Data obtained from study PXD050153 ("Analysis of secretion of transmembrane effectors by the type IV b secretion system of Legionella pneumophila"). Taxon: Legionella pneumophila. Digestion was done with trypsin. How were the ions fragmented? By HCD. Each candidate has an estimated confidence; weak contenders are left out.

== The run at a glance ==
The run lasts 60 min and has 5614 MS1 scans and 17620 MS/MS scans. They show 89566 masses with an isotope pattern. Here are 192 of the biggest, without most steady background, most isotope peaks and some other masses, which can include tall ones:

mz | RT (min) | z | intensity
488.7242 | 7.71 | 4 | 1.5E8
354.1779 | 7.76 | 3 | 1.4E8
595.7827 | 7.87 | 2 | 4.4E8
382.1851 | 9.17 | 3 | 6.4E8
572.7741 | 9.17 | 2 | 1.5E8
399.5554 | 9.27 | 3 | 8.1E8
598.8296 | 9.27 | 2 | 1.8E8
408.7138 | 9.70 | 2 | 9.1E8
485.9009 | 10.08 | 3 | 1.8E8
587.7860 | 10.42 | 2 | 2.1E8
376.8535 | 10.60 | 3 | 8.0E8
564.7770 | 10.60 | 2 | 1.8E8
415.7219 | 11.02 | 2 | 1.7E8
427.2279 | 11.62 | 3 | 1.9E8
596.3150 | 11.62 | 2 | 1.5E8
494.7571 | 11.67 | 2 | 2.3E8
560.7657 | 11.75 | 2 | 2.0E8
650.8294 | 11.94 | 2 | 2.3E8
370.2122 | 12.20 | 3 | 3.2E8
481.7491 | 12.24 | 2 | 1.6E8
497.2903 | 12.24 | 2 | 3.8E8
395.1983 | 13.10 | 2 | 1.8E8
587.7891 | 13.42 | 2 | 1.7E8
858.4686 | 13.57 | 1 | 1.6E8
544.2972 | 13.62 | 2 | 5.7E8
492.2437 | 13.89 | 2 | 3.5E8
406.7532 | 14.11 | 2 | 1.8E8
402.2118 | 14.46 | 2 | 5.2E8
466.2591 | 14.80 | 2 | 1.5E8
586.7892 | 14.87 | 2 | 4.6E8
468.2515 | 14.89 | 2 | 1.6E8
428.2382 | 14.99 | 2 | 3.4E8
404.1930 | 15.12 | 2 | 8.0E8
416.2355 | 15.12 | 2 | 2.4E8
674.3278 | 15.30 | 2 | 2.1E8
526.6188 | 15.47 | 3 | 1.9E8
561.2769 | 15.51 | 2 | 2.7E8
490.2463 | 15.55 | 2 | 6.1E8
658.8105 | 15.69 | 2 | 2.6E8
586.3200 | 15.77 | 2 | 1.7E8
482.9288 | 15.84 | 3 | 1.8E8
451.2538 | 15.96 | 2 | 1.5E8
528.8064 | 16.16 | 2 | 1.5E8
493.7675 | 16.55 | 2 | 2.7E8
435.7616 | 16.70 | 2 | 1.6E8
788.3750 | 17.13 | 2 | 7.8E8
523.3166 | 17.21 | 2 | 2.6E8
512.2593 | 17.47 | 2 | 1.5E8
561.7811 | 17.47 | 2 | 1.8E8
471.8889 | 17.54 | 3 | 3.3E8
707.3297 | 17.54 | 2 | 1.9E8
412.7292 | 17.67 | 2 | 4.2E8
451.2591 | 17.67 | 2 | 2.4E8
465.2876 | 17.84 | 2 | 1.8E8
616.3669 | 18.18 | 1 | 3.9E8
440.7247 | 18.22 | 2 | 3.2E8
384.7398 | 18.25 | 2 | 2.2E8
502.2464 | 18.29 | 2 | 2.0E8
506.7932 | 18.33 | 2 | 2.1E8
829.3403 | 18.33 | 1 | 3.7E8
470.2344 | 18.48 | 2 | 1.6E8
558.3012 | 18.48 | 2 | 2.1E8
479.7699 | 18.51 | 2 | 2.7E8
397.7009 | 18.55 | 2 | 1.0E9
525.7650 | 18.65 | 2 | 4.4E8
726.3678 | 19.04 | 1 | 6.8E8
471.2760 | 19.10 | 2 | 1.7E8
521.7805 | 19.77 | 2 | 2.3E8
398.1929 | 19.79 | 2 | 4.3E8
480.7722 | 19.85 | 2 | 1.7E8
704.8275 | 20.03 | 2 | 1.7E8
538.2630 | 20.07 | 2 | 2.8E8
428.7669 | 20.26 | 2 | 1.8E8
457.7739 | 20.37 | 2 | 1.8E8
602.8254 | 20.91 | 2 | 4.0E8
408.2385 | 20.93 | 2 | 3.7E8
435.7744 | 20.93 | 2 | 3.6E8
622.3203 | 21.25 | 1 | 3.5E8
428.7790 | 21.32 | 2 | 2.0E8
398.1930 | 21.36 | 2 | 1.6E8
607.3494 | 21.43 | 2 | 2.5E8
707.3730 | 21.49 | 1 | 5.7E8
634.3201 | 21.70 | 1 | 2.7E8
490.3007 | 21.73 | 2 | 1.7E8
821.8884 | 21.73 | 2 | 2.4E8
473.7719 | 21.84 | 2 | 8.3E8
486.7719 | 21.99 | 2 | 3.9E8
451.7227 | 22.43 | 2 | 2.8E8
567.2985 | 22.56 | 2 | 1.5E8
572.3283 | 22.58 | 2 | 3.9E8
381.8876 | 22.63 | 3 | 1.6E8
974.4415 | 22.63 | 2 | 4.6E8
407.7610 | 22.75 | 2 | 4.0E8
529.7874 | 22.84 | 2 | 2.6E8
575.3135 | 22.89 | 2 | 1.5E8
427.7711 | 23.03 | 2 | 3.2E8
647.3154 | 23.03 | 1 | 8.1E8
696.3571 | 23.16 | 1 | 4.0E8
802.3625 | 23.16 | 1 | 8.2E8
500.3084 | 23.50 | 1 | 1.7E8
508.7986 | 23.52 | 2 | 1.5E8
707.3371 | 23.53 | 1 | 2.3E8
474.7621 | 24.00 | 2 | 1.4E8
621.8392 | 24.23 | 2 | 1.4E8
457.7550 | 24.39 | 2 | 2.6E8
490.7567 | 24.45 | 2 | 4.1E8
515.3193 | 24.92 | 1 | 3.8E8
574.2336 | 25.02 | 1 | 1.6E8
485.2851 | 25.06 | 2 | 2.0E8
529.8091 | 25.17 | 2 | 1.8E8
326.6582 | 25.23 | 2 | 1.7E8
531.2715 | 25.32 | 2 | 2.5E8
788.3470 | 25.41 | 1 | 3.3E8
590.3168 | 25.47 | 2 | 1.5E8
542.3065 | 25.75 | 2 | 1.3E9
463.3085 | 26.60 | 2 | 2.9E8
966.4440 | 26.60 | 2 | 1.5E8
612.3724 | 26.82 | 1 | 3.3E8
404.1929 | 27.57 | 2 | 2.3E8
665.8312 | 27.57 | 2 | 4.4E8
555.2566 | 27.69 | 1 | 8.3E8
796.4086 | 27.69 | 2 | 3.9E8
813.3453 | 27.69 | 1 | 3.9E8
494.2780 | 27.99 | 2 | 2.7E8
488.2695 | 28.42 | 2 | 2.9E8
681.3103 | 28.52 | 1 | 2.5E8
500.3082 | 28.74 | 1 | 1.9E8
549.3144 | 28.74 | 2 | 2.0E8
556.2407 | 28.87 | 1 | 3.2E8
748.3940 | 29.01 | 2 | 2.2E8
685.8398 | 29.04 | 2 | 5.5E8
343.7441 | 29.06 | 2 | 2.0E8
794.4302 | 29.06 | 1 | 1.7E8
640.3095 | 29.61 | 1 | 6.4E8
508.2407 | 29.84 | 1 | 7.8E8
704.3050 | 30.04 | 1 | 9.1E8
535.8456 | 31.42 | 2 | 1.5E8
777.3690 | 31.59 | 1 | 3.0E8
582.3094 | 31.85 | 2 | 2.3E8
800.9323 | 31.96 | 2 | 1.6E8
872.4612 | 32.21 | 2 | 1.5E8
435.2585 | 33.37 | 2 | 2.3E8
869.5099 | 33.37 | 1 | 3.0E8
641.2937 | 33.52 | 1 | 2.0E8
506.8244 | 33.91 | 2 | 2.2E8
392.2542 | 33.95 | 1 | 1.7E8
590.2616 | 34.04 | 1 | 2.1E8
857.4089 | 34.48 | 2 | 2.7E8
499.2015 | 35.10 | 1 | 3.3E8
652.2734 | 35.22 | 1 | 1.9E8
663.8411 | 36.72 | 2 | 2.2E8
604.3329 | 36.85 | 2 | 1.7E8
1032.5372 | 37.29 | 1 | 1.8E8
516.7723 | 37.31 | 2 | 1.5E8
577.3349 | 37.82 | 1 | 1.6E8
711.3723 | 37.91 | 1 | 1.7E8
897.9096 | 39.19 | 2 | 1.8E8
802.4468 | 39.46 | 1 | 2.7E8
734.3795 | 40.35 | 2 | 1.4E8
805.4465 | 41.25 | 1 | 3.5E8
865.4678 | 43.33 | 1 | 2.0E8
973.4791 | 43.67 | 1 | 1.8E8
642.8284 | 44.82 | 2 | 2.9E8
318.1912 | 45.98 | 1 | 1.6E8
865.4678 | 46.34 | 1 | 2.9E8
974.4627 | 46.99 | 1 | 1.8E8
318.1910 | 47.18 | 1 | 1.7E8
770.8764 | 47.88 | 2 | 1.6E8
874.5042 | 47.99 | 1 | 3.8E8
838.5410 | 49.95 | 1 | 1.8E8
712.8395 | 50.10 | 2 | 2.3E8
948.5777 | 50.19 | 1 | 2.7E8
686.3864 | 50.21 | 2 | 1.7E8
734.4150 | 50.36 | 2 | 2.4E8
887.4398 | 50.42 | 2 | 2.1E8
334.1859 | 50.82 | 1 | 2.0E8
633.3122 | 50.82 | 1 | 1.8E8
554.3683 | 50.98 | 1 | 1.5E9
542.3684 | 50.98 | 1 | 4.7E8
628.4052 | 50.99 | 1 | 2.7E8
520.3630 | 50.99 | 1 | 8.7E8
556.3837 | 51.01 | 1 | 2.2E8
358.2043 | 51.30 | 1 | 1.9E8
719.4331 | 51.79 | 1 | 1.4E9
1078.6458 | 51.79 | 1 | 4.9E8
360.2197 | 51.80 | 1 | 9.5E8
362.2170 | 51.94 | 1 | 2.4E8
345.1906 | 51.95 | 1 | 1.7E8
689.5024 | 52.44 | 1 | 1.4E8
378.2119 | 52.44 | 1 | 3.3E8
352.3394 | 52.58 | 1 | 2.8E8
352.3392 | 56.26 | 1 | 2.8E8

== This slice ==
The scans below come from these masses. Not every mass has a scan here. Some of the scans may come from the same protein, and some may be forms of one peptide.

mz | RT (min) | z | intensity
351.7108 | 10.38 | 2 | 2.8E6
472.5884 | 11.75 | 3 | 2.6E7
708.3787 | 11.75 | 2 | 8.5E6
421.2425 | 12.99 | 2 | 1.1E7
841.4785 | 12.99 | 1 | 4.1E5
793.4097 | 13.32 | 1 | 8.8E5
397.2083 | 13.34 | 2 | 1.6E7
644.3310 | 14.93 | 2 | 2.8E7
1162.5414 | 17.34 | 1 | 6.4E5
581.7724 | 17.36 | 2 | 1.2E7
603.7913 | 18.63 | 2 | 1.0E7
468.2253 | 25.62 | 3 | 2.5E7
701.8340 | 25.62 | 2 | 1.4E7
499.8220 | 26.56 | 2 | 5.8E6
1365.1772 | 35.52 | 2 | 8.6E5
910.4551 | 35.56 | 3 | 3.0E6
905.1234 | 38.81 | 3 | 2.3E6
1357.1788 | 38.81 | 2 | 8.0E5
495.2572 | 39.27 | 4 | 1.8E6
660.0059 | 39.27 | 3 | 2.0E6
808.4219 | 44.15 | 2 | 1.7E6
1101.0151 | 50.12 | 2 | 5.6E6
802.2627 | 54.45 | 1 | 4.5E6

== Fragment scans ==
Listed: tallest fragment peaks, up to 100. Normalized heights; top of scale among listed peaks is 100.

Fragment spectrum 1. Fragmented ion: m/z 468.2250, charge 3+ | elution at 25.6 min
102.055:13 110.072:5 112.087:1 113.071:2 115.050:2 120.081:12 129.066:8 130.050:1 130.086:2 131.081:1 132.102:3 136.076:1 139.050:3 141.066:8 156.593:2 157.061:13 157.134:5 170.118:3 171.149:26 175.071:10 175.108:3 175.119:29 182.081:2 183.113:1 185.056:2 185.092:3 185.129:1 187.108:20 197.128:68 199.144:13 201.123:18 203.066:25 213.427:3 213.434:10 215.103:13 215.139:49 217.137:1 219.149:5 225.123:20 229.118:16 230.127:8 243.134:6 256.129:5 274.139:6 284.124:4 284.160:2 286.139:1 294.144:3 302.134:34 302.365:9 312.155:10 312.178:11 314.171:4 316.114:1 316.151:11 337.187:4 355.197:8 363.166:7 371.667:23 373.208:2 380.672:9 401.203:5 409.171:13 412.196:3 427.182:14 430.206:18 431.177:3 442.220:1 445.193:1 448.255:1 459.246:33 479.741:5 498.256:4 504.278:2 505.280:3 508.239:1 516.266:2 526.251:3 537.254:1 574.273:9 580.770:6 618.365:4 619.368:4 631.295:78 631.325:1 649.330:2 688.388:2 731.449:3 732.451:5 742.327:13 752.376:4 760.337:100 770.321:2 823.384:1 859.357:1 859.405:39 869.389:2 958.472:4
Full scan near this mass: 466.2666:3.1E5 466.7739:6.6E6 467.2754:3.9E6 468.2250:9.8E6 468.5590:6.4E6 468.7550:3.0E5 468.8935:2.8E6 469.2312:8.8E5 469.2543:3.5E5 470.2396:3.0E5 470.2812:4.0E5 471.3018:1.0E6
Identified fragments: 175.12 = y1 +R, 312.18 = y2 +H, 156.59 = y2²⁺, 459.25 = y3 +F, 230.13 = y3²⁺, 574.27 = y4 +D, 631.30 = y5 +G, 316.15 = y5²⁺, 760.34 = y6 +E, 380.67 = y6²⁺, 859.41 = y7 +V, 430.21 = y7²⁺, 958.47 = y8 +V, 479.74 = y8²⁺, 537.25 = y9²⁺ +D, 580.77 = y10²⁺ +S, 243.13 = b2 +EL, 445.19 = b4 +SD, 442.22 = y3-NH3, 742.33 = y6-H2O, 371.67 = y6-H2O²⁺, 225.12 = b2-H2O, 312.16 = b3-H2O, 427.18 = b4-H2O, 526.25 = b5-H2O, 102.06 = a1, 215.14 = a2, 171.15 = int VV-CO, 175.07 = int SD-CO, 183.11 = int LS-H2O, 185.06 = int SD-H2O, 187.11 = int DV-CO, 199.14 = int VV, 201.12 = int LS, 203.07 = int SD, 215.10 = int DV, 229.12 = int VE, 284.12 = int SDV-H2O, 286.14 = int VEG, 302.13 = int SDV, 314.17 = int DVV, 401.20 = int SDVV, 110.07 = imm(H), 112.09 = imm(R-NH3), 120.08 = imm(F)
Peptide: ELSDVVEGDFHR - 99%
From: MoxR family ATPase (NCTC12000_03057, A0A129LE40)

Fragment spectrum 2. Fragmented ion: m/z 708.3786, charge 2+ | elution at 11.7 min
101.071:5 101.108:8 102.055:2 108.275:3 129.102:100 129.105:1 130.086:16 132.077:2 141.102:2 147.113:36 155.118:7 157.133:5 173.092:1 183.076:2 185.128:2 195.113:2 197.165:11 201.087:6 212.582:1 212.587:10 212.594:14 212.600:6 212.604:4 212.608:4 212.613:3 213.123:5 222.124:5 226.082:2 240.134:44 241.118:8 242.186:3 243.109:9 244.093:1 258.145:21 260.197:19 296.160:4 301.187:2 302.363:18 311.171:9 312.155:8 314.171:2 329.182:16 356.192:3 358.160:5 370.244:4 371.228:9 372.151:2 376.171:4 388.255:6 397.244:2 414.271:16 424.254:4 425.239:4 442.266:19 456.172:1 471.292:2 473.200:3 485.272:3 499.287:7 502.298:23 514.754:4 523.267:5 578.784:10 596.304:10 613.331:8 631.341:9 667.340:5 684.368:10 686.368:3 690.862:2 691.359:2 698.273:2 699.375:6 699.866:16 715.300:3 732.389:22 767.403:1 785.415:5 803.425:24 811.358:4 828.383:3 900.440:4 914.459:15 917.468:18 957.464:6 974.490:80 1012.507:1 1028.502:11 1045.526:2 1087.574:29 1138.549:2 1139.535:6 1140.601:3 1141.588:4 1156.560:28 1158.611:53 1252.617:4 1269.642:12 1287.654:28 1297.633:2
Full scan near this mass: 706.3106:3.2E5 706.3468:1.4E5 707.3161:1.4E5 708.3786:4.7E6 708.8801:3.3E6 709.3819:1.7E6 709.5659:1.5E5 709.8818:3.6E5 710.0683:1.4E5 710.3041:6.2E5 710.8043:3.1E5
Identified fragments: 147.11 = y1 +K, 260.20 = y2 +I, 388.26 = y3 +Q, 502.30 = y4 +N, 631.34 = y5 +E, 732.39 = y6 +T, 803.43 = y7 +A, 917.47 = y8 +N, 974.49 = y9 +G, 1087.57 = y10 +L, 1158.61 = y11 +A, 1287.65 = y12 +E, 258.15 = b2 +KE, 329.18 = b3 +A, 442.27 = b4 +L, 499.29 = b5 +G, 613.33 = b6 +N, 684.37 = b7 +A, 785.42 = b8 +T, 914.46 = b9 +E, 1028.50 = b10 +N, 514.75 = b10²⁺, 1156.56 = b11 +Q, 578.78 = b11²⁺, 1269.64 = b12 +I, 129.10 = y1-H2O, 130.09 = y1-NH3, 242.19 = y2-H2O, 370.24 = y3-H2O, 371.23 = y3-NH3, 485.27 = y4-NH3, 900.44 = y8-NH3, 957.46 = y9-NH3, 1140.60 = y11-H2O, 1141.59 = y11-NH3, 240.13 = b2-H2O, 241.12 = b2-NH3, 311.17 = b3-H2O, 312.16 = b3-NH3, 424.25 = b4-H2O, 425.24 = b4-NH3, 596.30 = b6-NH3, 667.34 = b7-NH3, 767.40 = b8-H2O, 1138.55 = b11-H2O, 1139.54 = b11-NH3, 1252.62 = b12-NH3, 101.11 = a1, 301.19 = a3, 414.27 = a4, 471.29 = a5, 699.38 = prec-H2O²⁺, 699.87 = prec-NH3²⁺, 157.13 = int AL-CO, 173.09 = int AT, 183.08 = int EA-H2O, 185.13 = int AL, 201.09 = int EA, 226.08 = int EN-H2O, 243.11 = int NQ, 244.09 = int EN, 296.16 = int EAL-H2O, 314.17 = int EAL, 356.19 = int NQI, 372.15 = int ENQ, 473.20 = int TENQ, 101.07 = imm(Q), 102.06 = imm(E)
Peptide: KEALGNATENQIK - 99%
From: MoxR family ATPase (NCTC12000_03057, A0A129LE40)

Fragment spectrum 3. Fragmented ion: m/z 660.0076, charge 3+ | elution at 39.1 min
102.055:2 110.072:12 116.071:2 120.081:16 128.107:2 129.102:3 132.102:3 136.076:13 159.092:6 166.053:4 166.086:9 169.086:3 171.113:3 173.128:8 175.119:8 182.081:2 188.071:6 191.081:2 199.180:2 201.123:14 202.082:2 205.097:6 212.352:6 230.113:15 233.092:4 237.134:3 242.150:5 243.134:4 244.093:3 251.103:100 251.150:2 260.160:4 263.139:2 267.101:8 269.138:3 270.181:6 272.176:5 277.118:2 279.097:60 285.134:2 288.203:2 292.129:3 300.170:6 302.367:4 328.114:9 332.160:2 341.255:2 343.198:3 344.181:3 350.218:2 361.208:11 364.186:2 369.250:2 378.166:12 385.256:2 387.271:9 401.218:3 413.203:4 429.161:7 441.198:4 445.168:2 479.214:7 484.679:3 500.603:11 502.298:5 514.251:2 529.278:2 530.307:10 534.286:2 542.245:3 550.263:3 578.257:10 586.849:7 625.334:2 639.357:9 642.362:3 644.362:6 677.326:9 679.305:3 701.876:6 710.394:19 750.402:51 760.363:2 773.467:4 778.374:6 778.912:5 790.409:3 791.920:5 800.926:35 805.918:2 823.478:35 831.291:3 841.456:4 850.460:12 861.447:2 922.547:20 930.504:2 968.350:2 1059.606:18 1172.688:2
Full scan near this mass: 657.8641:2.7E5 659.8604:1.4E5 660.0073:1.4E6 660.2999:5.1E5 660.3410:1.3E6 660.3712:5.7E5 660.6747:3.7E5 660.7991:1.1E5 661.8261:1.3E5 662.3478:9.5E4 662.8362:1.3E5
Identified fragments: 175.12 = y1 +R, 288.20 = y2 +L, 387.27 = y3 +V, 502.30 = y4 +D, 639.36 = y5 +H, 710.39 = y6 +A, 823.48 = y7 +I, 922.55 = y8 +V, 1059.61 = y9 +H, 530.31 = y9²⁺, 1172.69 = y10 +I, 586.85 = y10²⁺, 644.36 = y11²⁺ +D, 701.88 = y12²⁺ +D, 750.40 = y13²⁺ +P, 800.93 = y14²⁺ +T, 534.29 = y14³⁺, 850.46 = y15²⁺ +V, 279.10 = b2 +DY, 378.17 = b3 +V, 479.21 = b4 +T, 791.92 = y14-H2O²⁺, 841.46 = y15-H2O²⁺, 251.10 = a2, 173.13 = int VT-CO, 201.12 = int VT, 237.13 = int HV, 251.15 = int IH, 263.14 = int YV, 328.11 = int PDD, 350.22 = int IHV, 364.19 = int YVT, 413.20 = int VTPD, 429.16 = int TPDD, 441.20 = int PDDI, 578.26 = int PDDIH, 677.33 = int PDDIHV, 110.07 = imm(H), 136.08 = imm(Y)
Peptide: DYVTPDDIHVIAHDVLR - 99%
From: MoxR family ATPase (NCTC12000_03057, A0A129LE40)

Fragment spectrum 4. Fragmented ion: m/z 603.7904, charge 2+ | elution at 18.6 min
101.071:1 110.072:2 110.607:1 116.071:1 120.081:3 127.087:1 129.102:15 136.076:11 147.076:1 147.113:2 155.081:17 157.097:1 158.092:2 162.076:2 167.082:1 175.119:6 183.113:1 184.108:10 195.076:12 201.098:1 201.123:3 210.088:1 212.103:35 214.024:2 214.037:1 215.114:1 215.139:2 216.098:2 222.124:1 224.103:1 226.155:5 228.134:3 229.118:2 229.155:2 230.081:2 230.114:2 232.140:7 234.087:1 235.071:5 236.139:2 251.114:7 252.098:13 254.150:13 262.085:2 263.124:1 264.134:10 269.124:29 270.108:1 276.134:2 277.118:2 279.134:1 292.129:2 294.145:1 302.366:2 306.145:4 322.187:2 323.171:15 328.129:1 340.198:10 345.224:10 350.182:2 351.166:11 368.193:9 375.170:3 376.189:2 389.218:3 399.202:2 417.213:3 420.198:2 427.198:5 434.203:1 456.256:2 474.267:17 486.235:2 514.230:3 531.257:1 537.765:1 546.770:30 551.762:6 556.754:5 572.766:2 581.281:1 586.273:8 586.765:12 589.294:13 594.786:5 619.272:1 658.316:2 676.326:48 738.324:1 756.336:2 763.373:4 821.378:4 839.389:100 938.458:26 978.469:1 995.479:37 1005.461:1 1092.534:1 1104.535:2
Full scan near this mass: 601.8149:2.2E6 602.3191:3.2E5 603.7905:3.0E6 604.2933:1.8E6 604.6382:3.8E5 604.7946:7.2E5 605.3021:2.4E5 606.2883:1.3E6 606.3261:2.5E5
Identified fragments: 175.12 = y1 +R, 232.14 = y2 +G, 345.22 = y3 +L, 474.27 = y4 +E, 589.29 = y5 +D, 676.33 = y6 +S, 839.39 = y7 +Y, 420.20 = y7²⁺, 938.46 = y8 +V, 995.48 = y9 +G, 1092.53 = y10 +P, 546.77 = y10²⁺, 212.10 = b2 +NP, 269.12 = b3 +G, 368.19 = b4 +V, 531.26 = b5 +Y, 158.09 = y1-NH3, 215.11 = y2-NH3, 456.26 = y4-H2O, 658.32 = y6-H2O, 821.38 = y7-H2O, 537.77 = y10-H2O²⁺, 195.08 = b2-NH3, 251.11 = b3-H2O, 252.10 = b3-NH3, 350.18 = b4-H2O, 351.17 = b4-NH3, 514.23 = b5-NH3, 184.11 = a2, 340.20 = a4, 594.79 = prec-H2O²⁺, 127.09 = int PG-CO, 129.10 = int GV-CO, 155.08 = int PG, 157.10 = int GV, 254.15 = int PGV, 417.21 = int PGVY, 619.27 = int PGVYSD, 136.08 = imm(Y)
Peptide: NPGVYSDELGR - 99%
From: MoxR family ATPase (NCTC12000_03057, A0A129LE40)

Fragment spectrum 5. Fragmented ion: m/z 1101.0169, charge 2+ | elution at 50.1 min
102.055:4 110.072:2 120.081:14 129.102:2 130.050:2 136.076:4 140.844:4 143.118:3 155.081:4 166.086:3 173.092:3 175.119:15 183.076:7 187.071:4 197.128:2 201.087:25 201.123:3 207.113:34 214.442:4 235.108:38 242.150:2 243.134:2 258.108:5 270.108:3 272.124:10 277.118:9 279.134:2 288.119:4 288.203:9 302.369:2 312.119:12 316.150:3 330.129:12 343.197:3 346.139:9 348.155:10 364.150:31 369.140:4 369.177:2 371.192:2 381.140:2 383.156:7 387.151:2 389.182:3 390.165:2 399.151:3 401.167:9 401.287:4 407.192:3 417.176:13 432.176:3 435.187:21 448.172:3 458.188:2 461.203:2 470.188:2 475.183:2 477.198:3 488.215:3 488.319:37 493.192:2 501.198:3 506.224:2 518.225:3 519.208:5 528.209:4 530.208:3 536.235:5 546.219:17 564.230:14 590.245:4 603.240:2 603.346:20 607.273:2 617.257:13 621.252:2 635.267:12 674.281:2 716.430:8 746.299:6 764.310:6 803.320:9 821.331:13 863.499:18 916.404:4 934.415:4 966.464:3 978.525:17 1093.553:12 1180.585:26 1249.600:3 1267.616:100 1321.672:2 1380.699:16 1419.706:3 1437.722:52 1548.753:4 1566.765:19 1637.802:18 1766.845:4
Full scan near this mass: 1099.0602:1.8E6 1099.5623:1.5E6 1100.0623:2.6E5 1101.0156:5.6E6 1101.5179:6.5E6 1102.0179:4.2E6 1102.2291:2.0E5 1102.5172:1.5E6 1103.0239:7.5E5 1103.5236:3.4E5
Identified fragments: 175.12 = y1 +R, 288.20 = y2 +L, 401.29 = y3 +L, 488.32 = y4 +S, 603.35 = y5 +D, 716.43 = y6 +I, 863.50 = y7 +F, 978.53 = y8 +D, 1093.55 = y9 +D, 1180.59 = y10 +S, 1267.62 = y11 +S, 1380.70 = y12 +I, 1437.72 = y13 +G, 1566.77 = y14 +E, 1637.80 = y15 +A, 1766.85 = y16 +E, 235.11 = b2 +SF, 364.15 = b3 +E, 435.19 = b4 +A, 564.23 = b5 +E, 635.27 = b6 +A, 764.31 = b7 +E, 821.33 = b8 +G, 934.42 = b9 +I, 1249.60 = y11-H2O, 1419.71 = y13-H2O, 1548.75 = y14-H2O, 346.14 = b3-H2O, 417.18 = b4-H2O, 546.22 = b5-H2O, 617.26 = b6-H2O, 746.30 = b7-H2O, 803.32 = b8-H2O, 916.40 = b9-H2O, 207.11 = a2, 407.19 = a4, 536.24 = a5, 607.27 = a6, 173.09 = int EA-CO, 183.08 = int EA-H2O, 187.07 = int EG, 201.09 = int EA, 201.12 = int IS, 258.11 = int AEG, 272.12 = int AEA, 277.12 = int FE, 312.12 = int EAE-H2O, 316.15 = int IDS, 330.13 = int EAE, 348.16 = int FEA, 371.19 = int AEGI, 387.15 = int EAEG, 401.17 = int EAEA, 477.20 = int FEAE, 102.06 = imm(E), 120.08 = imm(F)
Peptide: SFEAEAEGISSDDFIDSLLR - 99%
From: MoxR family ATPase (NCTC12000_03057, A0A129LE40)

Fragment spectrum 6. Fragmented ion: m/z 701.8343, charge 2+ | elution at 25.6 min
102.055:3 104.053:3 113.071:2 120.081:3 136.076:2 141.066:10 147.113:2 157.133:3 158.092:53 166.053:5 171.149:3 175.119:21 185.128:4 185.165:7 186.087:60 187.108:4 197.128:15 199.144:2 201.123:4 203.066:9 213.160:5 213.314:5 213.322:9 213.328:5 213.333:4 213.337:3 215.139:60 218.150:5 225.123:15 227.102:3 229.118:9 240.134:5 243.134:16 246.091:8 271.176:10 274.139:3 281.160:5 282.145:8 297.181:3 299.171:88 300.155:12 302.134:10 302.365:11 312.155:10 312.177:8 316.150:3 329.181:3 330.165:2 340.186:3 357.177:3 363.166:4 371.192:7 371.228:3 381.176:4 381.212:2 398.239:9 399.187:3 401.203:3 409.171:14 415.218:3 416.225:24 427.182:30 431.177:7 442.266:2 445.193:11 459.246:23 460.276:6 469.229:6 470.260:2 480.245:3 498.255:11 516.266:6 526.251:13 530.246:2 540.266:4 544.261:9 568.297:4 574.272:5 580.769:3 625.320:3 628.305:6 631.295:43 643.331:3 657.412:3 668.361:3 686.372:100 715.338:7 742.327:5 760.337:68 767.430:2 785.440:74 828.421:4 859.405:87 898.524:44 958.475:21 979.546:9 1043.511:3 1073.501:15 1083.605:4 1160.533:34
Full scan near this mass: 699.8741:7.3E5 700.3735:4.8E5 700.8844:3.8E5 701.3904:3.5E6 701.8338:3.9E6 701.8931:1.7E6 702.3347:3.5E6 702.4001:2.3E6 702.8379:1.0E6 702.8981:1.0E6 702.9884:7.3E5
Same neutral mass as scan 1, at another charge and at about the same time. Recurring here: scan 1's y2, y3, y4, y5, y6, y7, y8 and y10²⁺.
Identified fragments: 175.12 = y1 +R, 312.18 = y2 +H, 459.25 = y3 +F, 574.27 = y4 +D, 631.30 = y5 +G, 760.34 = y6 +E, 859.41 = y7 +V, 958.48 = y8 +V, 1073.50 = y9 +D, 1160.53 = y10 +S, 580.77 = y10²⁺, 243.13 = b2 +EL, 330.17 = b3 +S, 445.19 = b4 +D, 544.26 = b5 +V, 643.33 = b6 +V, 158.09 = y1-NH3, 742.33 = y6-H2O, 628.31 = y11-H2O²⁺, 225.12 = b2-H2O, 312.16 = b3-H2O, 427.18 = b4-H2O, 526.25 = b5-H2O, 625.32 = b6-H2O, 102.06 = a1, 215.14 = a2, 516.27 = a5, 171.15 = int VV-CO, 199.14 = int VV, 201.12 = int LS, 203.07 = int SD, 229.12 = int VE, 302.13 = int SDV, 316.15 = int LSD, 401.20 = int SDVV, 415.22 = int LSDV, 120.08 = imm(F)
Peptide: ELSDVVEGDFHR - 99%
From: MoxR family ATPase (NCTC12000_03057, A0A129LE40)

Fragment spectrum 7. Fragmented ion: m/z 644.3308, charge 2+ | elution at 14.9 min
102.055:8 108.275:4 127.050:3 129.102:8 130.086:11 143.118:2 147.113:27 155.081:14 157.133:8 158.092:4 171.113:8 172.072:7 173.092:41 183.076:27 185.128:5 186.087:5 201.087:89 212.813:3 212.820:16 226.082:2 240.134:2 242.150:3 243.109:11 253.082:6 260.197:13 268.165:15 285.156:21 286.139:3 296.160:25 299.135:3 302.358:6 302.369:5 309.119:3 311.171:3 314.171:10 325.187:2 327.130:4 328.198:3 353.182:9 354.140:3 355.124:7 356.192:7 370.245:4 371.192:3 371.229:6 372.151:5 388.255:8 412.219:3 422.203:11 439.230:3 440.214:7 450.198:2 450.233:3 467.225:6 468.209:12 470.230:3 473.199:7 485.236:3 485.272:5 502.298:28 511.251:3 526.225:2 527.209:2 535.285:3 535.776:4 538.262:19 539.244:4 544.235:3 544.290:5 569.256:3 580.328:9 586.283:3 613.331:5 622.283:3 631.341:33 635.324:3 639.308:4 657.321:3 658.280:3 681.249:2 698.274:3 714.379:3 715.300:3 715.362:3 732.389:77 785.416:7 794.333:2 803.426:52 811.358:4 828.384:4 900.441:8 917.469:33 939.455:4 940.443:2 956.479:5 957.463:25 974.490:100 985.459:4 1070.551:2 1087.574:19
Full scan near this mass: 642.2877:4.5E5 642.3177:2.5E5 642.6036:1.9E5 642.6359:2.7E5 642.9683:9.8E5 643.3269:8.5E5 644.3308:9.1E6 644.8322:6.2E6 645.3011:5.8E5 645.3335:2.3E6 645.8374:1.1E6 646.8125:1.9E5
Compared with scan 2, the neutral mass is about 128.10 Da lighter. Recurring here: scan 2's y3, y4, y5, y6, y7, y8, y9 and y10. Shifted by that mass: that scan's b3 to 201.09 (b2 here), b4 to 314.17 (b3 here), b5 to 371.19 (b4 here), b6 to 485.24 (b5 here), b8 to 657.32 (b7 here).
Identified fragments: 147.11 = y1 +K, 260.20 = y2 +I, 388.26 = y3 +Q, 502.30 = y4 +N, 631.34 = y5 +E, 732.39 = y6 +T, 803.43 = y7 +A, 917.47 = y8 +N, 974.49 = y9 +G, 1087.57 = y10 +L, 544.29 = y10²⁺, 201.09 = b2 +EA, 314.17 = b3 +L, 371.19 = b4 +G, 485.24 = b5 +N, 657.32 = b7 +AT, 129.10 = y1-H2O, 130.09 = y1-NH3, 370.25 = y3-H2O, 371.23 = y3-NH3, 485.27 = y4-NH3, 613.33 = y5-H2O, 714.38 = y6-H2O, 715.36 = y6-NH3, 785.42 = y7-H2O, 900.44 = y8-NH3, 450.23 = y8-H2O²⁺, 956.48 = y9-H2O, 957.46 = y9-NH3, 1070.55 = y10-NH3, 535.29 = y10-H2O²⁺, 535.78 = y10-NH3²⁺, 183.08 = b2-H2O, 296.16 = b3-H2O, 353.18 = b4-H2O, 467.23 = b5-H2O, 468.21 = b5-NH3, 538.26 = b6-H2O, 539.24 = b6-NH3, 639.31 = b7-H2O, 102.06 = a1, 173.09 = a2, 635.32 = prec-H2O²⁺, 143.12 = int LG-CO, 157.13 = int AL-CO, 158.09 = int NA-CO, 171.11 = int LG, 172.07 = int GN, 185.13 = int AL, 186.09 = int NA, 242.15 = int QI, 243.11 = int NQ, 285.16 = int LGN, 354.14 = int ENQ-H2O, 356.19 = int NQI, 372.15 = int ENQ, 473.20 = int TENQ
Peptide: EALGNATENQIK - 99%
From: MoxR family ATPase (NCTC12000_03057, A0A129LE40)

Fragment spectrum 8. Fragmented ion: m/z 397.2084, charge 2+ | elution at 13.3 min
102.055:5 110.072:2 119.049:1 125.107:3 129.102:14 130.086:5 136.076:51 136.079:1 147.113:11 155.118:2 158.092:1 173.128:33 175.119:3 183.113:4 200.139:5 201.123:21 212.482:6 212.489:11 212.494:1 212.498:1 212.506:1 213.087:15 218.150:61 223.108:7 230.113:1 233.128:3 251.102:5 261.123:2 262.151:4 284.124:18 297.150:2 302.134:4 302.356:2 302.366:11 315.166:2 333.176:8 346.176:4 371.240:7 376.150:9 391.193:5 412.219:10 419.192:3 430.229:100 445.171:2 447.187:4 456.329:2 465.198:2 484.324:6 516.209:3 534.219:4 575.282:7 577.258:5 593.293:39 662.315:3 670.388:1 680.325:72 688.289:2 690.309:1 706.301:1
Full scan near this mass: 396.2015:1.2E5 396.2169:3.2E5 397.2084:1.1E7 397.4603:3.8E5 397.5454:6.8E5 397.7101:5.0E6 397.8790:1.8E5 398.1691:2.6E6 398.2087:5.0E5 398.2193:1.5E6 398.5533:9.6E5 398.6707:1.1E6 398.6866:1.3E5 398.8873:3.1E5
Identified fragments: 147.11 = y1 +K, 218.15 = y2 +A, 333.18 = y3 +D, 430.23 = y4 +P, 593.29 = y5 +Y, 297.15 = y5²⁺, 680.33 = y6 +S, 201.12 = b2 +IS, 129.10 = y1-H2O, 130.09 = y1-NH3, 200.14 = y2-H2O, 315.17 = y3-H2O, 412.22 = y4-H2O, 575.28 = y5-H2O, 662.32 = y6-H2O, 183.11 = b2-H2O, 346.18 = b3-H2O, 173.13 = a2, 213.09 = int PD, 223.11 = int SY-CO, 233.13 = int YP-CO, 251.10 = int SY, 261.12 = int YP, 284.12 = int PDA, 376.15 = int YPD, 447.19 = int YPDA, 136.08 = imm(Y)
Peptide: ISYPDAK - 98%
From: MoxR family ATPase (NCTC12000_03057, A0A129LE40)

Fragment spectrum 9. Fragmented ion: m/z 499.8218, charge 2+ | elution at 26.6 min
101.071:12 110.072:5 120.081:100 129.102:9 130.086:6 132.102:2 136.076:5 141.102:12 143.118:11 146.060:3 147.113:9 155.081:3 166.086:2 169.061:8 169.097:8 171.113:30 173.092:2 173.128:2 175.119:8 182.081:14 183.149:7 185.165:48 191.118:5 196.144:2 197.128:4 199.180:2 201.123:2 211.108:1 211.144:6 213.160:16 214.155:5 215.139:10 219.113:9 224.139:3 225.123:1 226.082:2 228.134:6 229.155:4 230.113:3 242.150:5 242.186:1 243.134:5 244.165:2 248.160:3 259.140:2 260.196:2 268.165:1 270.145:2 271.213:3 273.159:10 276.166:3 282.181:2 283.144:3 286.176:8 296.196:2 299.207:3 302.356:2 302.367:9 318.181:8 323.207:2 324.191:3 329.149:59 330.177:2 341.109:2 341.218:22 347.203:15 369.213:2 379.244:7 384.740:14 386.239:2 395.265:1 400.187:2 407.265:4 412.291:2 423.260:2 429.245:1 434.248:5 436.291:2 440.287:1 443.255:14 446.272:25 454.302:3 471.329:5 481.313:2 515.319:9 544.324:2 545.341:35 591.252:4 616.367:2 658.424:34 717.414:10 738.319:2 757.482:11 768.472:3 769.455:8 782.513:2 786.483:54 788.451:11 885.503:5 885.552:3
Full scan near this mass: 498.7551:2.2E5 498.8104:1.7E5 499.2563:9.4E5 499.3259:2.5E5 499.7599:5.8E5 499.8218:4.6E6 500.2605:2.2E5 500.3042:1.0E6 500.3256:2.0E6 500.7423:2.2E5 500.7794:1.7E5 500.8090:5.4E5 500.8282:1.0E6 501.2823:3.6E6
Identified fragments: 175.12 = y1 +R, 276.17 = y2 +T, 347.20 = y3 +A, 446.27 = y4 +V, 545.34 = y5 +V, 658.42 = y6 +L, 786.48 = y7 +Q, 885.55 = y8 +V, 213.16 = b2 +LV, 341.22 = b3 +Q, 454.30 = b4 +L, 259.14 = y2-NH3, 330.18 = y3-NH3, 429.25 = y4-NH3, 768.47 = y7-H2O, 769.46 = y7-NH3, 384.74 = y7-H2O²⁺, 323.21 = b3-H2O, 324.19 = b3-NH3, 436.29 = b4-H2O, 185.17 = a2, 440.29 = int VQLV, 101.07 = imm(Q)
Peptide: LVQLVVATR - 99%
From: MoxR family ATPase (NCTC12000_03057, A0A129LE40)

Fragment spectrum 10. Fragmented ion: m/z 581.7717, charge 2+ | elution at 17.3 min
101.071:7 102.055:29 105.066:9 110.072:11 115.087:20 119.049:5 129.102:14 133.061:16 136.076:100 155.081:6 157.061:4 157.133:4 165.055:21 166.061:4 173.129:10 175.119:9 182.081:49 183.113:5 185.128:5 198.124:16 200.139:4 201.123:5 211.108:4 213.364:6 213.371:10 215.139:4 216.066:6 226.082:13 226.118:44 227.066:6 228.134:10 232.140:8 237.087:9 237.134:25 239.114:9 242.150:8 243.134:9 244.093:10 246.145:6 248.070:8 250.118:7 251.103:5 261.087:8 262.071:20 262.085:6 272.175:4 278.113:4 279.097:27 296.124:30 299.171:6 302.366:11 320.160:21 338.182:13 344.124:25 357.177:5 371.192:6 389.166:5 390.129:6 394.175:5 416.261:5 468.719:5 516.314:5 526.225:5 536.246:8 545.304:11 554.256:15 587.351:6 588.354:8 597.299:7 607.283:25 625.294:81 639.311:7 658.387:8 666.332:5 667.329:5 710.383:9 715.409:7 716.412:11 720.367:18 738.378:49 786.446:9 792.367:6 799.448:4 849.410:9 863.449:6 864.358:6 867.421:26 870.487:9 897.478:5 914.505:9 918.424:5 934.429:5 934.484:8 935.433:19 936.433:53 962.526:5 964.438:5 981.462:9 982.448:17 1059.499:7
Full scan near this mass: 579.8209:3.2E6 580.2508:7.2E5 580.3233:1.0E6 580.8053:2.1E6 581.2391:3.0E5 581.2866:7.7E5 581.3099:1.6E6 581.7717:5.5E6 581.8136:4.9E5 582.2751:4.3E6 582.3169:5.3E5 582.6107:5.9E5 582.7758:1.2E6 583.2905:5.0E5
Identified fragments: 182.08 = y1 +Y, 296.12 = y2 +N, 237.13 = b2 +VH, 338.18 = b3 +T, 554.26 = b5 +SE, 625.29 = b6 +A, 738.38 = b7 +L, 867.42 = b8 +E, 981.46 = b9 +N, 278.11 = y2-H2O, 279.10 = y2-NH3, 536.25 = b5-H2O, 607.28 = b6-H2O, 720.37 = b7-H2O, 849.41 = b8-H2O, 964.44 = b9-NH3, 597.30 = a6, 710.38 = a7, 357.18 = int LEN, 389.17 = int TSEA, 102.06 = imm(E), 110.07 = imm(H), 136.08 = imm(Y)
Peptide: VHTSEALENY - 99%
From: MoxR family ATPase (NCTC12000_03057, A0A129LE40)

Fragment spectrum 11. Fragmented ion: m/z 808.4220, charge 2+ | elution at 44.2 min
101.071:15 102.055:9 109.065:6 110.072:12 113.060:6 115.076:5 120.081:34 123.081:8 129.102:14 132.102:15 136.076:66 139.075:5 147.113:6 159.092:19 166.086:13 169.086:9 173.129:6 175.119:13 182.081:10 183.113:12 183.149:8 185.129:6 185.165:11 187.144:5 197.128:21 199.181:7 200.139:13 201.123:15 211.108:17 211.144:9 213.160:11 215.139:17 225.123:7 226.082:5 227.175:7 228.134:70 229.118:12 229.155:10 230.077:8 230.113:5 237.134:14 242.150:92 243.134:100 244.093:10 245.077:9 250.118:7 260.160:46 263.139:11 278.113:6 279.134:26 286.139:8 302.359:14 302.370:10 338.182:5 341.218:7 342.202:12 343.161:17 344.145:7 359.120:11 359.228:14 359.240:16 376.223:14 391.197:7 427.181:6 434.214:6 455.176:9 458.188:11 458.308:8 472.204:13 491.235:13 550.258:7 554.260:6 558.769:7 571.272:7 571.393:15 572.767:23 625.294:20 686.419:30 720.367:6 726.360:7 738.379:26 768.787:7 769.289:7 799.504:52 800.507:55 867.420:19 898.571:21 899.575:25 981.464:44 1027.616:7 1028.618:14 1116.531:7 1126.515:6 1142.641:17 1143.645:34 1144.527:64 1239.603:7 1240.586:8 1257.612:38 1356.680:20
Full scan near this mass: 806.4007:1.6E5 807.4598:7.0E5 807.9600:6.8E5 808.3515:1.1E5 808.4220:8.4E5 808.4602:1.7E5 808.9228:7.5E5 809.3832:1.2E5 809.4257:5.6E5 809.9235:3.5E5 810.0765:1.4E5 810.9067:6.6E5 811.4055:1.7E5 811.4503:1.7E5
Against scan 10, the neutral mass is about 453.30 Da heavier. Shared peaks include scan 10's b2, b3, b5, b6, b7, b8 and b9.
Identified fragments: 132.10 = y1 +L, 260.16 = y2 +Q, 359.23 = y3 +V, 237.13 = b2 +VH, 338.18 = b3 +T, 554.26 = b5 +SE, 625.29 = b6 +A, 738.38 = b7 +L, 867.42 = b8 +E, 434.21 = b8²⁺, 981.46 = b9 +N, 491.24 = b9²⁺, 1144.53 = b10 +Y, 572.77 = b10²⁺, 1257.61 = b11 +L, 1356.68 = b12 +V, 242.15 = y2-H2O, 243.13 = y2-NH3, 341.22 = y3-H2O, 342.20 = y3-NH3, 720.37 = b7-H2O, 1126.52 = b10-H2O, 1239.60 = b11-H2O, 1240.59 = b11-NH3, 1116.53 = a10, 376.22 = int YLV, 391.20 = int NYL, 101.07 = imm(Q), 102.06 = imm(E), 110.07 = imm(H), 136.08 = imm(Y)
Peptide: VHTSEALENYLVQL - 99%
From: MoxR family ATPase (NCTC12000_03057, A0A129LE40)

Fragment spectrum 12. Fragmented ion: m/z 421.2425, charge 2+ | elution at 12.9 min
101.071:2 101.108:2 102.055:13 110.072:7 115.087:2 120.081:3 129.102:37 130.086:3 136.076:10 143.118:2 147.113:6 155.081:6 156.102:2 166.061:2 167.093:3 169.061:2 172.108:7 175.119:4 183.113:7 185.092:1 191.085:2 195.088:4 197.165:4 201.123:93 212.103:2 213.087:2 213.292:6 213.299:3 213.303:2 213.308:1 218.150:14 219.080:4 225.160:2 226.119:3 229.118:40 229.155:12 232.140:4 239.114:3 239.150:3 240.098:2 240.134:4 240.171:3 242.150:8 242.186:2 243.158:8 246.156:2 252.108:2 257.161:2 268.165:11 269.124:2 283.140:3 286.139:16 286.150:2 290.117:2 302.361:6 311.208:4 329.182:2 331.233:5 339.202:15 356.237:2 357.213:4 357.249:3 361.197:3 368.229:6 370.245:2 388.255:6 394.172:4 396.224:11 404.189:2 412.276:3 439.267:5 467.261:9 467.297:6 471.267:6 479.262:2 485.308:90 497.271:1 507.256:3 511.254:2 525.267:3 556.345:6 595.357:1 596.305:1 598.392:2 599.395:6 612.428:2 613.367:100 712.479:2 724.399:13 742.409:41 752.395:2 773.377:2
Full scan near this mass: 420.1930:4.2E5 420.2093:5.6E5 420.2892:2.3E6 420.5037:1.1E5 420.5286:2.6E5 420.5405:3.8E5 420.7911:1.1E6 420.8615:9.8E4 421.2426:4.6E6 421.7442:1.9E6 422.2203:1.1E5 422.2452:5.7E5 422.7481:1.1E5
Identified fragments: 147.11 = y1 +K, 218.15 = y2 +A, 331.23 = y3 +L, 388.26 = y4 +G, 485.31 = y5 +P, 243.16 = y5²⁺, 556.35 = y6 +A, 613.37 = y7 +G, 742.41 = y8 +E, 229.12 = b2 +VE, 286.14 = b3 +G, 511.25 = b6 +APG, 129.10 = y1-H2O, 130.09 = y1-NH3, 370.25 = y4-H2O, 724.40 = y8-H2O, 201.12 = a2, 155.08 = int PG, 226.12 = int GAP, 242.15 = int GLA, 268.17 = int PGL, 283.14 = int GAPG, 339.20 = int APGL, 101.11 = imm(K), 102.06 = imm(E)
Peptide: VEGAPGLAK - 99%
From: MoxR family ATPase (NCTC12000_03057, A0A129LE40)

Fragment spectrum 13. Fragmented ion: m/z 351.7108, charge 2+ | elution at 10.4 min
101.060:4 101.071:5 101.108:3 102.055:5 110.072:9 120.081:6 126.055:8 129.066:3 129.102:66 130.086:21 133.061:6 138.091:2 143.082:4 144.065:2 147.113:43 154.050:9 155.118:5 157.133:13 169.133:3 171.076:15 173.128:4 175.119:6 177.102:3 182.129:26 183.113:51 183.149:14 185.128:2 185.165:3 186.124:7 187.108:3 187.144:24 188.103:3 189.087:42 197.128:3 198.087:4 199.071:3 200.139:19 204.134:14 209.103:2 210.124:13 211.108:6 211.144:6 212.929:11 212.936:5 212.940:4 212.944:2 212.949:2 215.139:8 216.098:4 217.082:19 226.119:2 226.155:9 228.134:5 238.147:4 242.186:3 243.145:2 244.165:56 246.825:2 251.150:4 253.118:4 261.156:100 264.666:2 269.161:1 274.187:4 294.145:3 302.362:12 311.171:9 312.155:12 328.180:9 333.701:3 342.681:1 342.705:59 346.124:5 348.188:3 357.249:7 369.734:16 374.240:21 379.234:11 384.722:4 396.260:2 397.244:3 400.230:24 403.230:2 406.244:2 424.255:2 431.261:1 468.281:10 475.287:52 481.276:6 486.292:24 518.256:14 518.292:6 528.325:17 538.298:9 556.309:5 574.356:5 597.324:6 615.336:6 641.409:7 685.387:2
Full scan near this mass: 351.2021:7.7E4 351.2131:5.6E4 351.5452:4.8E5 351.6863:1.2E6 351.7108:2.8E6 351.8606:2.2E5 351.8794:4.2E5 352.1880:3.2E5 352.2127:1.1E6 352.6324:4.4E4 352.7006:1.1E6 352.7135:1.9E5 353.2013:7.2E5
Identified fragments: 147.11 = y1 +K, 204.13 = y2 +G, 261.16 = y3 +G, 374.24 = y4 +I, 475.29 = y5 +T, 238.15 = y5²⁺, 574.36 = y6 +V, 228.13 = b2 +QV, 556.31 = b6, 129.10 = y1-H2O, 130.09 = y1-NH3, 186.12 = y2-H2O, 187.11 = y2-NH3, 243.15 = y3-H2O, 210.12 = b2-H2O, 211.11 = b2-NH3, 311.17 = b3-H2O, 312.16 = b3-NH3, 424.26 = b4-H2O, 481.28 = b5-H2O, 538.30 = b6-H2O, 101.07 = a1, 200.14 = a2, 342.71 = prec-H2O²⁺, 101.11 = imm(K)
Peptide: QVTIGGK - 99%
From: MoxR family ATPase (NCTC12000_03057, A0A129LE40)

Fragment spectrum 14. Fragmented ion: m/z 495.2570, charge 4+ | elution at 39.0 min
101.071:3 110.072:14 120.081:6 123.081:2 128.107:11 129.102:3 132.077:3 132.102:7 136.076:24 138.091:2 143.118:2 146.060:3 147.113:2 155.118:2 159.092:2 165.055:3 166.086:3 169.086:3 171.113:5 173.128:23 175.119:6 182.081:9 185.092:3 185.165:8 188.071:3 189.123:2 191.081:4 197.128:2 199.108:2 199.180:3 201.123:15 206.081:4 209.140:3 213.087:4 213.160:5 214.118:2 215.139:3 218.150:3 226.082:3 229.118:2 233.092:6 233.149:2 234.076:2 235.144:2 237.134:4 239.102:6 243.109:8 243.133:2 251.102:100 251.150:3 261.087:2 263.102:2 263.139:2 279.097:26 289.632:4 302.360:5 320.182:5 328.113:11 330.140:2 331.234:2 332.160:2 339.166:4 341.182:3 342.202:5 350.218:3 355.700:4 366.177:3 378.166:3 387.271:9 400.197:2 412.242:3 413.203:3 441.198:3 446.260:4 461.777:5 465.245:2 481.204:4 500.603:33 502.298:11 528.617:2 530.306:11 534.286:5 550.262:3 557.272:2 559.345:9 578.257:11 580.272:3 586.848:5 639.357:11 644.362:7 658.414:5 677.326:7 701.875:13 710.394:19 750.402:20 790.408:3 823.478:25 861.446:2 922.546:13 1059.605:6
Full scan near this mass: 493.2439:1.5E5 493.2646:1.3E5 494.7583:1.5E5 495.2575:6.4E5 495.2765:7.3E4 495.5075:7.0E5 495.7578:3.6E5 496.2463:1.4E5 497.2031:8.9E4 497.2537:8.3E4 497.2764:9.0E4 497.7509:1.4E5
Same neutral mass as scan 3, at another charge and at about the same time. Recurring here: that scan's y8, y9, y9²⁺, y10²⁺, y11²⁺, y12²⁺, y13²⁺ and y14³⁺.
Identified fragments: 175.12 = y1 +R, 387.27 = y3 +VL, 502.30 = y4 +D, 639.36 = y5 +H, 320.18 = y5²⁺, 710.39 = y6 +A, 355.70 = y6²⁺, 823.48 = y7 +I, 412.24 = y7²⁺, 922.55 = y8 +V, 461.78 = y8²⁺, 1059.61 = y9 +H, 530.31 = y9²⁺, 586.85 = y10²⁺ +I, 644.36 = y11²⁺ +D, 701.88 = y12²⁺ +D, 750.40 = y13²⁺ +P, 500.60 = y13³⁺, 534.29 = y14³⁺ +T, 279.10 = b2 +DY, 378.17 = b3 +V, 261.09 = b2-H2O, 251.10 = a2, 171.11 = int TP-CO, 173.13 = int VT-CO, 185.09 = int PD-CO, 185.17 = int VI-CO, 199.11 = int TP, 201.12 = int VT, 209.14 = int HV-CO, 213.09 = int PD, 213.16 = int VI, 229.12 = int DI, 235.14 = int YV-CO, 237.13 = int HV, 251.15 = int IH, 263.14 = int YV, 328.11 = int PDD, 350.22 = int IHV, 366.18 = int DIH, 413.20 = int VTPD, 441.20 = int PDDI, 465.25 = int DIHV, 481.20 = int DDIH, 578.26 = int PDDIH, 677.33 = int PDDIHV, 110.07 = imm(H), 136.08 = imm(Y)
Peptide: DYVTPDDIHVIAHDVLR - 99%
From: MoxR family ATPase (NCTC12000_03057, A0A129LE40)

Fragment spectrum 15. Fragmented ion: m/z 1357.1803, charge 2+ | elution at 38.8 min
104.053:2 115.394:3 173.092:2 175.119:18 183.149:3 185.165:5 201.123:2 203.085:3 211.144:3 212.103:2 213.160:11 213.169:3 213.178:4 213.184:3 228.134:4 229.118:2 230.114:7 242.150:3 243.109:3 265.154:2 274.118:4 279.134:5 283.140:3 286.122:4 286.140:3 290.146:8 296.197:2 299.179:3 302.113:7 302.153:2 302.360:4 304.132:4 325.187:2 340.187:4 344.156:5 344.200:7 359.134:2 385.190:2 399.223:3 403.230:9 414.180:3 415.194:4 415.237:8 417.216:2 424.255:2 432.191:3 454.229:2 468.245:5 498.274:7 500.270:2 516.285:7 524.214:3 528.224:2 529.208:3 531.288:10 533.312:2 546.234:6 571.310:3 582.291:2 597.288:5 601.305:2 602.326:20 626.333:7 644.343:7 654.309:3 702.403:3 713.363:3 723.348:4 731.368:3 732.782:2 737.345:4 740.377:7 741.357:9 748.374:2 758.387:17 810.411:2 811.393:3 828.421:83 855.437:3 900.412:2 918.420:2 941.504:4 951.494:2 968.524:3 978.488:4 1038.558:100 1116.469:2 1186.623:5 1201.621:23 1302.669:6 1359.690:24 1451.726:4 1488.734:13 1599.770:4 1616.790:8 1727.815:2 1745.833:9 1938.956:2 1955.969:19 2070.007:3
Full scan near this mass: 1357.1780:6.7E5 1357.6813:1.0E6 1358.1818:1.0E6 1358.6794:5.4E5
Identified fragments: 175.12 = y1 +R, 290.15 = y2 +D, 403.23 = y3 +L, 531.29 = y4 +Q, 602.33 = y5 +A, 731.37 = y6 +E, 828.42 = y7 +P, 941.50 = y8 +L, 1038.56 = y9 +P, 1201.62 = y10 +Y, 1302.67 = y11 +T, 1359.69 = y12 +G, 1488.73 = y13 +E, 1616.79 = y14 +Q, 1745.83 = y15 +E, 1955.97 = y17 +PI, 978.49 = y17²⁺, 2070.01 = y18 +N, 213.16 = b2 +LV, 344.20 = b3 +M, 415.24 = b4 +A, 516.29 = b5 +T, 644.34 = b6 +Q, 758.39 = b7 +N, 855.44 = b8 +P, 968.52 = b9 +I, 713.36 = y6-H2O, 810.41 = y7-H2O, 811.39 = y7-NH3, 1599.77 = y14-NH3, 1727.82 = y15-H2O, 1938.96 = y17-NH3, 498.27 = b5-H2O, 626.33 = b6-H2O, 740.38 = b7-H2O, 741.36 = b7-NH3, 951.49 = b9-NH3, 185.17 = a2, 173.09 = int AT, 183.15 = int PI-CO, 201.12 = int LD-CO, 203.09 = int MA, 211.14 = int PI, 212.10 = int NP, 229.12 = int LD, 230.11 = int TQ, 242.15 = int QL, 243.11 = int QN, 286.12 = int MAT-H2O, 302.15 = int VMA, 304.13 = int MAT, 325.19 = int NPI, 340.19 = int PIE, 344.16 = int TQN, 415.19 = int ATQN, 432.19 = int MATQ, 454.23 = int NPIE, 468.25 = int PIEQ, 597.29 = int PIEQE, 654.31 = int PIEQEG, 104.05 = imm(M)
Peptide: LVMATQNPIEQEGTYPLPEAQLDR - 99%
From: MoxR family ATPase (NCTC12000_03057, A0A129LE40)

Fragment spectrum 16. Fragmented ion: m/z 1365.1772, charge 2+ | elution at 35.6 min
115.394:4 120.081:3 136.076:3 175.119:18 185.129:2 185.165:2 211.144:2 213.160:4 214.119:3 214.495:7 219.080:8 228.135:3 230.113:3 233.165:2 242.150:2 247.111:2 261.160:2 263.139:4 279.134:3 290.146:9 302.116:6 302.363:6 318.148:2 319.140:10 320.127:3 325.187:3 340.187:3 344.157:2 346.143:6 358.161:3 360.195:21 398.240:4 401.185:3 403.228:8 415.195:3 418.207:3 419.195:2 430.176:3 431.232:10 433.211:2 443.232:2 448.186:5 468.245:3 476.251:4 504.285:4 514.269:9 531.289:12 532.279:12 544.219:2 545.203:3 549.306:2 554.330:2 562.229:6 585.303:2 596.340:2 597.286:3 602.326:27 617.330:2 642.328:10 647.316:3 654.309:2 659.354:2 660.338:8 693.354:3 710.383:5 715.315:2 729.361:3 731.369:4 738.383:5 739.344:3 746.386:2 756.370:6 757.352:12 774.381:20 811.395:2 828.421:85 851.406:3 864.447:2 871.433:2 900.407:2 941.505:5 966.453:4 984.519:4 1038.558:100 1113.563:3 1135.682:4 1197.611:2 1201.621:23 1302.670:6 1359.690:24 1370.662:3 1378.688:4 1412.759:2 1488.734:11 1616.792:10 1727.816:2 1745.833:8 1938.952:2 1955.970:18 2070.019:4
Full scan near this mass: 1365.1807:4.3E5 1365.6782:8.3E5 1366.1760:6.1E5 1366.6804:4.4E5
Against scan 15, the neutral mass is about 15.99 Da heavier. Shared peaks include scan 15's y10, y11, y12, y13, y14, y15, y17 and y18. Shifted by that mass: scan 15's b3 to 360.20, b4 to 431.23, b5 to 532.28, b6 to 660.34, b7 to 774.38.
Identified fragments: 175.12 = y1 +R, 290.15 = y2 +D, 403.23 = y3 +L, 531.29 = y4 +Q, 602.33 = y5 +A, 731.37 = y6 +E, 828.42 = y7 +P, 941.51 = y8 +L, 1038.56 = y9 +P, 1201.62 = y10 +Y, 1302.67 = y11 +T, 1359.69 = y12 +G, 1488.73 = y13 +E, 1616.79 = y14 +Q, 1745.83 = y15 +E, 1955.97 = y17 +PI, 2070.02 = y18 +N, 213.16 = b2 +LV, 360.20 = b3 +M[Oxidation], 431.23 = b4 +A, 532.28 = b5 +T, 660.34 = b6 +Q, 774.38 = b7 +N, 871.43 = b8 +P, 984.52 = b9 +I, 1113.56 = b10 +E, 1370.66 = b12 +QE, 585.30 = y5-NH3, 811.40 = y7-NH3, 1727.82 = y15-H2O, 1938.95 = y17-NH3, 514.27 = b5-H2O, 596.34 = b6-CH4SO, 642.33 = b6-H2O, 710.38 = b7-CH4SO, 756.37 = b7-H2O, 757.35 = b7-NH3, 185.17 = a2, 504.29 = a5, 746.39 = a7, 211.14 = int PI, 219.08 = int M[Oxidation]A, 230.11 = int TQ, 242.15 = int QL, 247.11 = int VM[Oxidation], 302.12 = int M[Oxidation]AT-H2O, 318.15 = int VM[Oxidation]A, 320.13 = int M[Oxidation]AT, 325.19 = int NPI, 340.19 = int PIE, 344.16 = int TQN, 415.20 = int ATQN, 419.20 = int VM[Oxidation]AT, 448.19 = int M[Oxidation]ATQ, 468.25 = int PIEQ, 597.29 = int PIEQE, 654.31 = int PIEQEG, 136.08 = imm(Y)
Peptide: LVM[Oxidation]ATQNPIEQEGTYPLPEAQLDR - 99%
From: MoxR family ATPase (NCTC12000_03057, A0A129LE40)

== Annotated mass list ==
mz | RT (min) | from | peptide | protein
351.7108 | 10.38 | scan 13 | QVTIGGK | MoxR family ATPase (A0A129LE40)
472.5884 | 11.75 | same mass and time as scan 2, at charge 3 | KEALGNATENQIK | MoxR family ATPase (A0A129LE40)
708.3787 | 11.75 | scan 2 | KEALGNATENQIK | MoxR family ATPase (A0A129LE40)
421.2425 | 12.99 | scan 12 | VEGAPGLAK | MoxR family ATPase (A0A129LE40)
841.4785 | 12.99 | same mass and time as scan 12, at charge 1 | VEGAPGLAK | MoxR family ATPase (A0A129LE40)
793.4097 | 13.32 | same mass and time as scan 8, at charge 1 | ISYPDAK | MoxR family ATPase (A0A129LE40)
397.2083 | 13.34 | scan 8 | ISYPDAK | MoxR family ATPase (A0A129LE40)
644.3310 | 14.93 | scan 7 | EALGNATENQIK | MoxR family ATPase (A0A129LE40)
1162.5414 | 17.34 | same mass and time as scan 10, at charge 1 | VHTSEALENY | MoxR family ATPase (A0A129LE40)
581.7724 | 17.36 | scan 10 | VHTSEALENY | MoxR family ATPase (A0A129LE40)
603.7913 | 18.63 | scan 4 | NPGVYSDELGR | MoxR family ATPase (A0A129LE40)
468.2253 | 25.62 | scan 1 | ELSDVVEGDFHR | MoxR family ATPase (A0A129LE40)
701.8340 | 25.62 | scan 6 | ELSDVVEGDFHR | MoxR family ATPase (A0A129LE40)
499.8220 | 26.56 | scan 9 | LVQLVVATR | MoxR family ATPase (A0A129LE40)
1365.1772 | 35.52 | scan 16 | LVM[Oxidation]ATQNPIEQEGTYPLPEAQLDR | MoxR family ATPase (A0A129LE40)
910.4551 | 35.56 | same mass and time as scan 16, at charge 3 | LVM[Oxidation]ATQNPIEQEGTYPLPEAQLDR | MoxR family ATPase (A0A129LE40)
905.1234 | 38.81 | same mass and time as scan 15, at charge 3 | LVMATQNPIEQEGTYPLPEAQLDR | MoxR family ATPase (A0A129LE40)
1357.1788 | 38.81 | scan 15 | LVMATQNPIEQEGTYPLPEAQLDR | MoxR family ATPase (A0A129LE40)
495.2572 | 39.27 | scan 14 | DYVTPDDIHVIAHDVLR | MoxR family ATPase (A0A129LE40)
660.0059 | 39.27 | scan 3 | DYVTPDDIHVIAHDVLR | MoxR family ATPase (A0A129LE40)
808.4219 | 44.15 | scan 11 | VHTSEALENYLVQL | MoxR family ATPase (A0A129LE40)
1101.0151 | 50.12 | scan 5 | SFEAEAEGISSDDFIDSLLR | MoxR family ATPase (A0A129LE40)
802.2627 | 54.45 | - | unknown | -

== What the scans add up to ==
- Scans 1, 2, 3, 4, 5, 6, 7, 8, 9, 10, 11, 12, 13, 14, 15 and 16: 13 peptides of MoxR family ATPase (NCTC12000_03057, A0A129LE40). These scans cover residues 49-57, 63-74, 135-141, 150-173, 180-186, 197-209, 228-257, 285-301 and 307-326 of its 331 residues.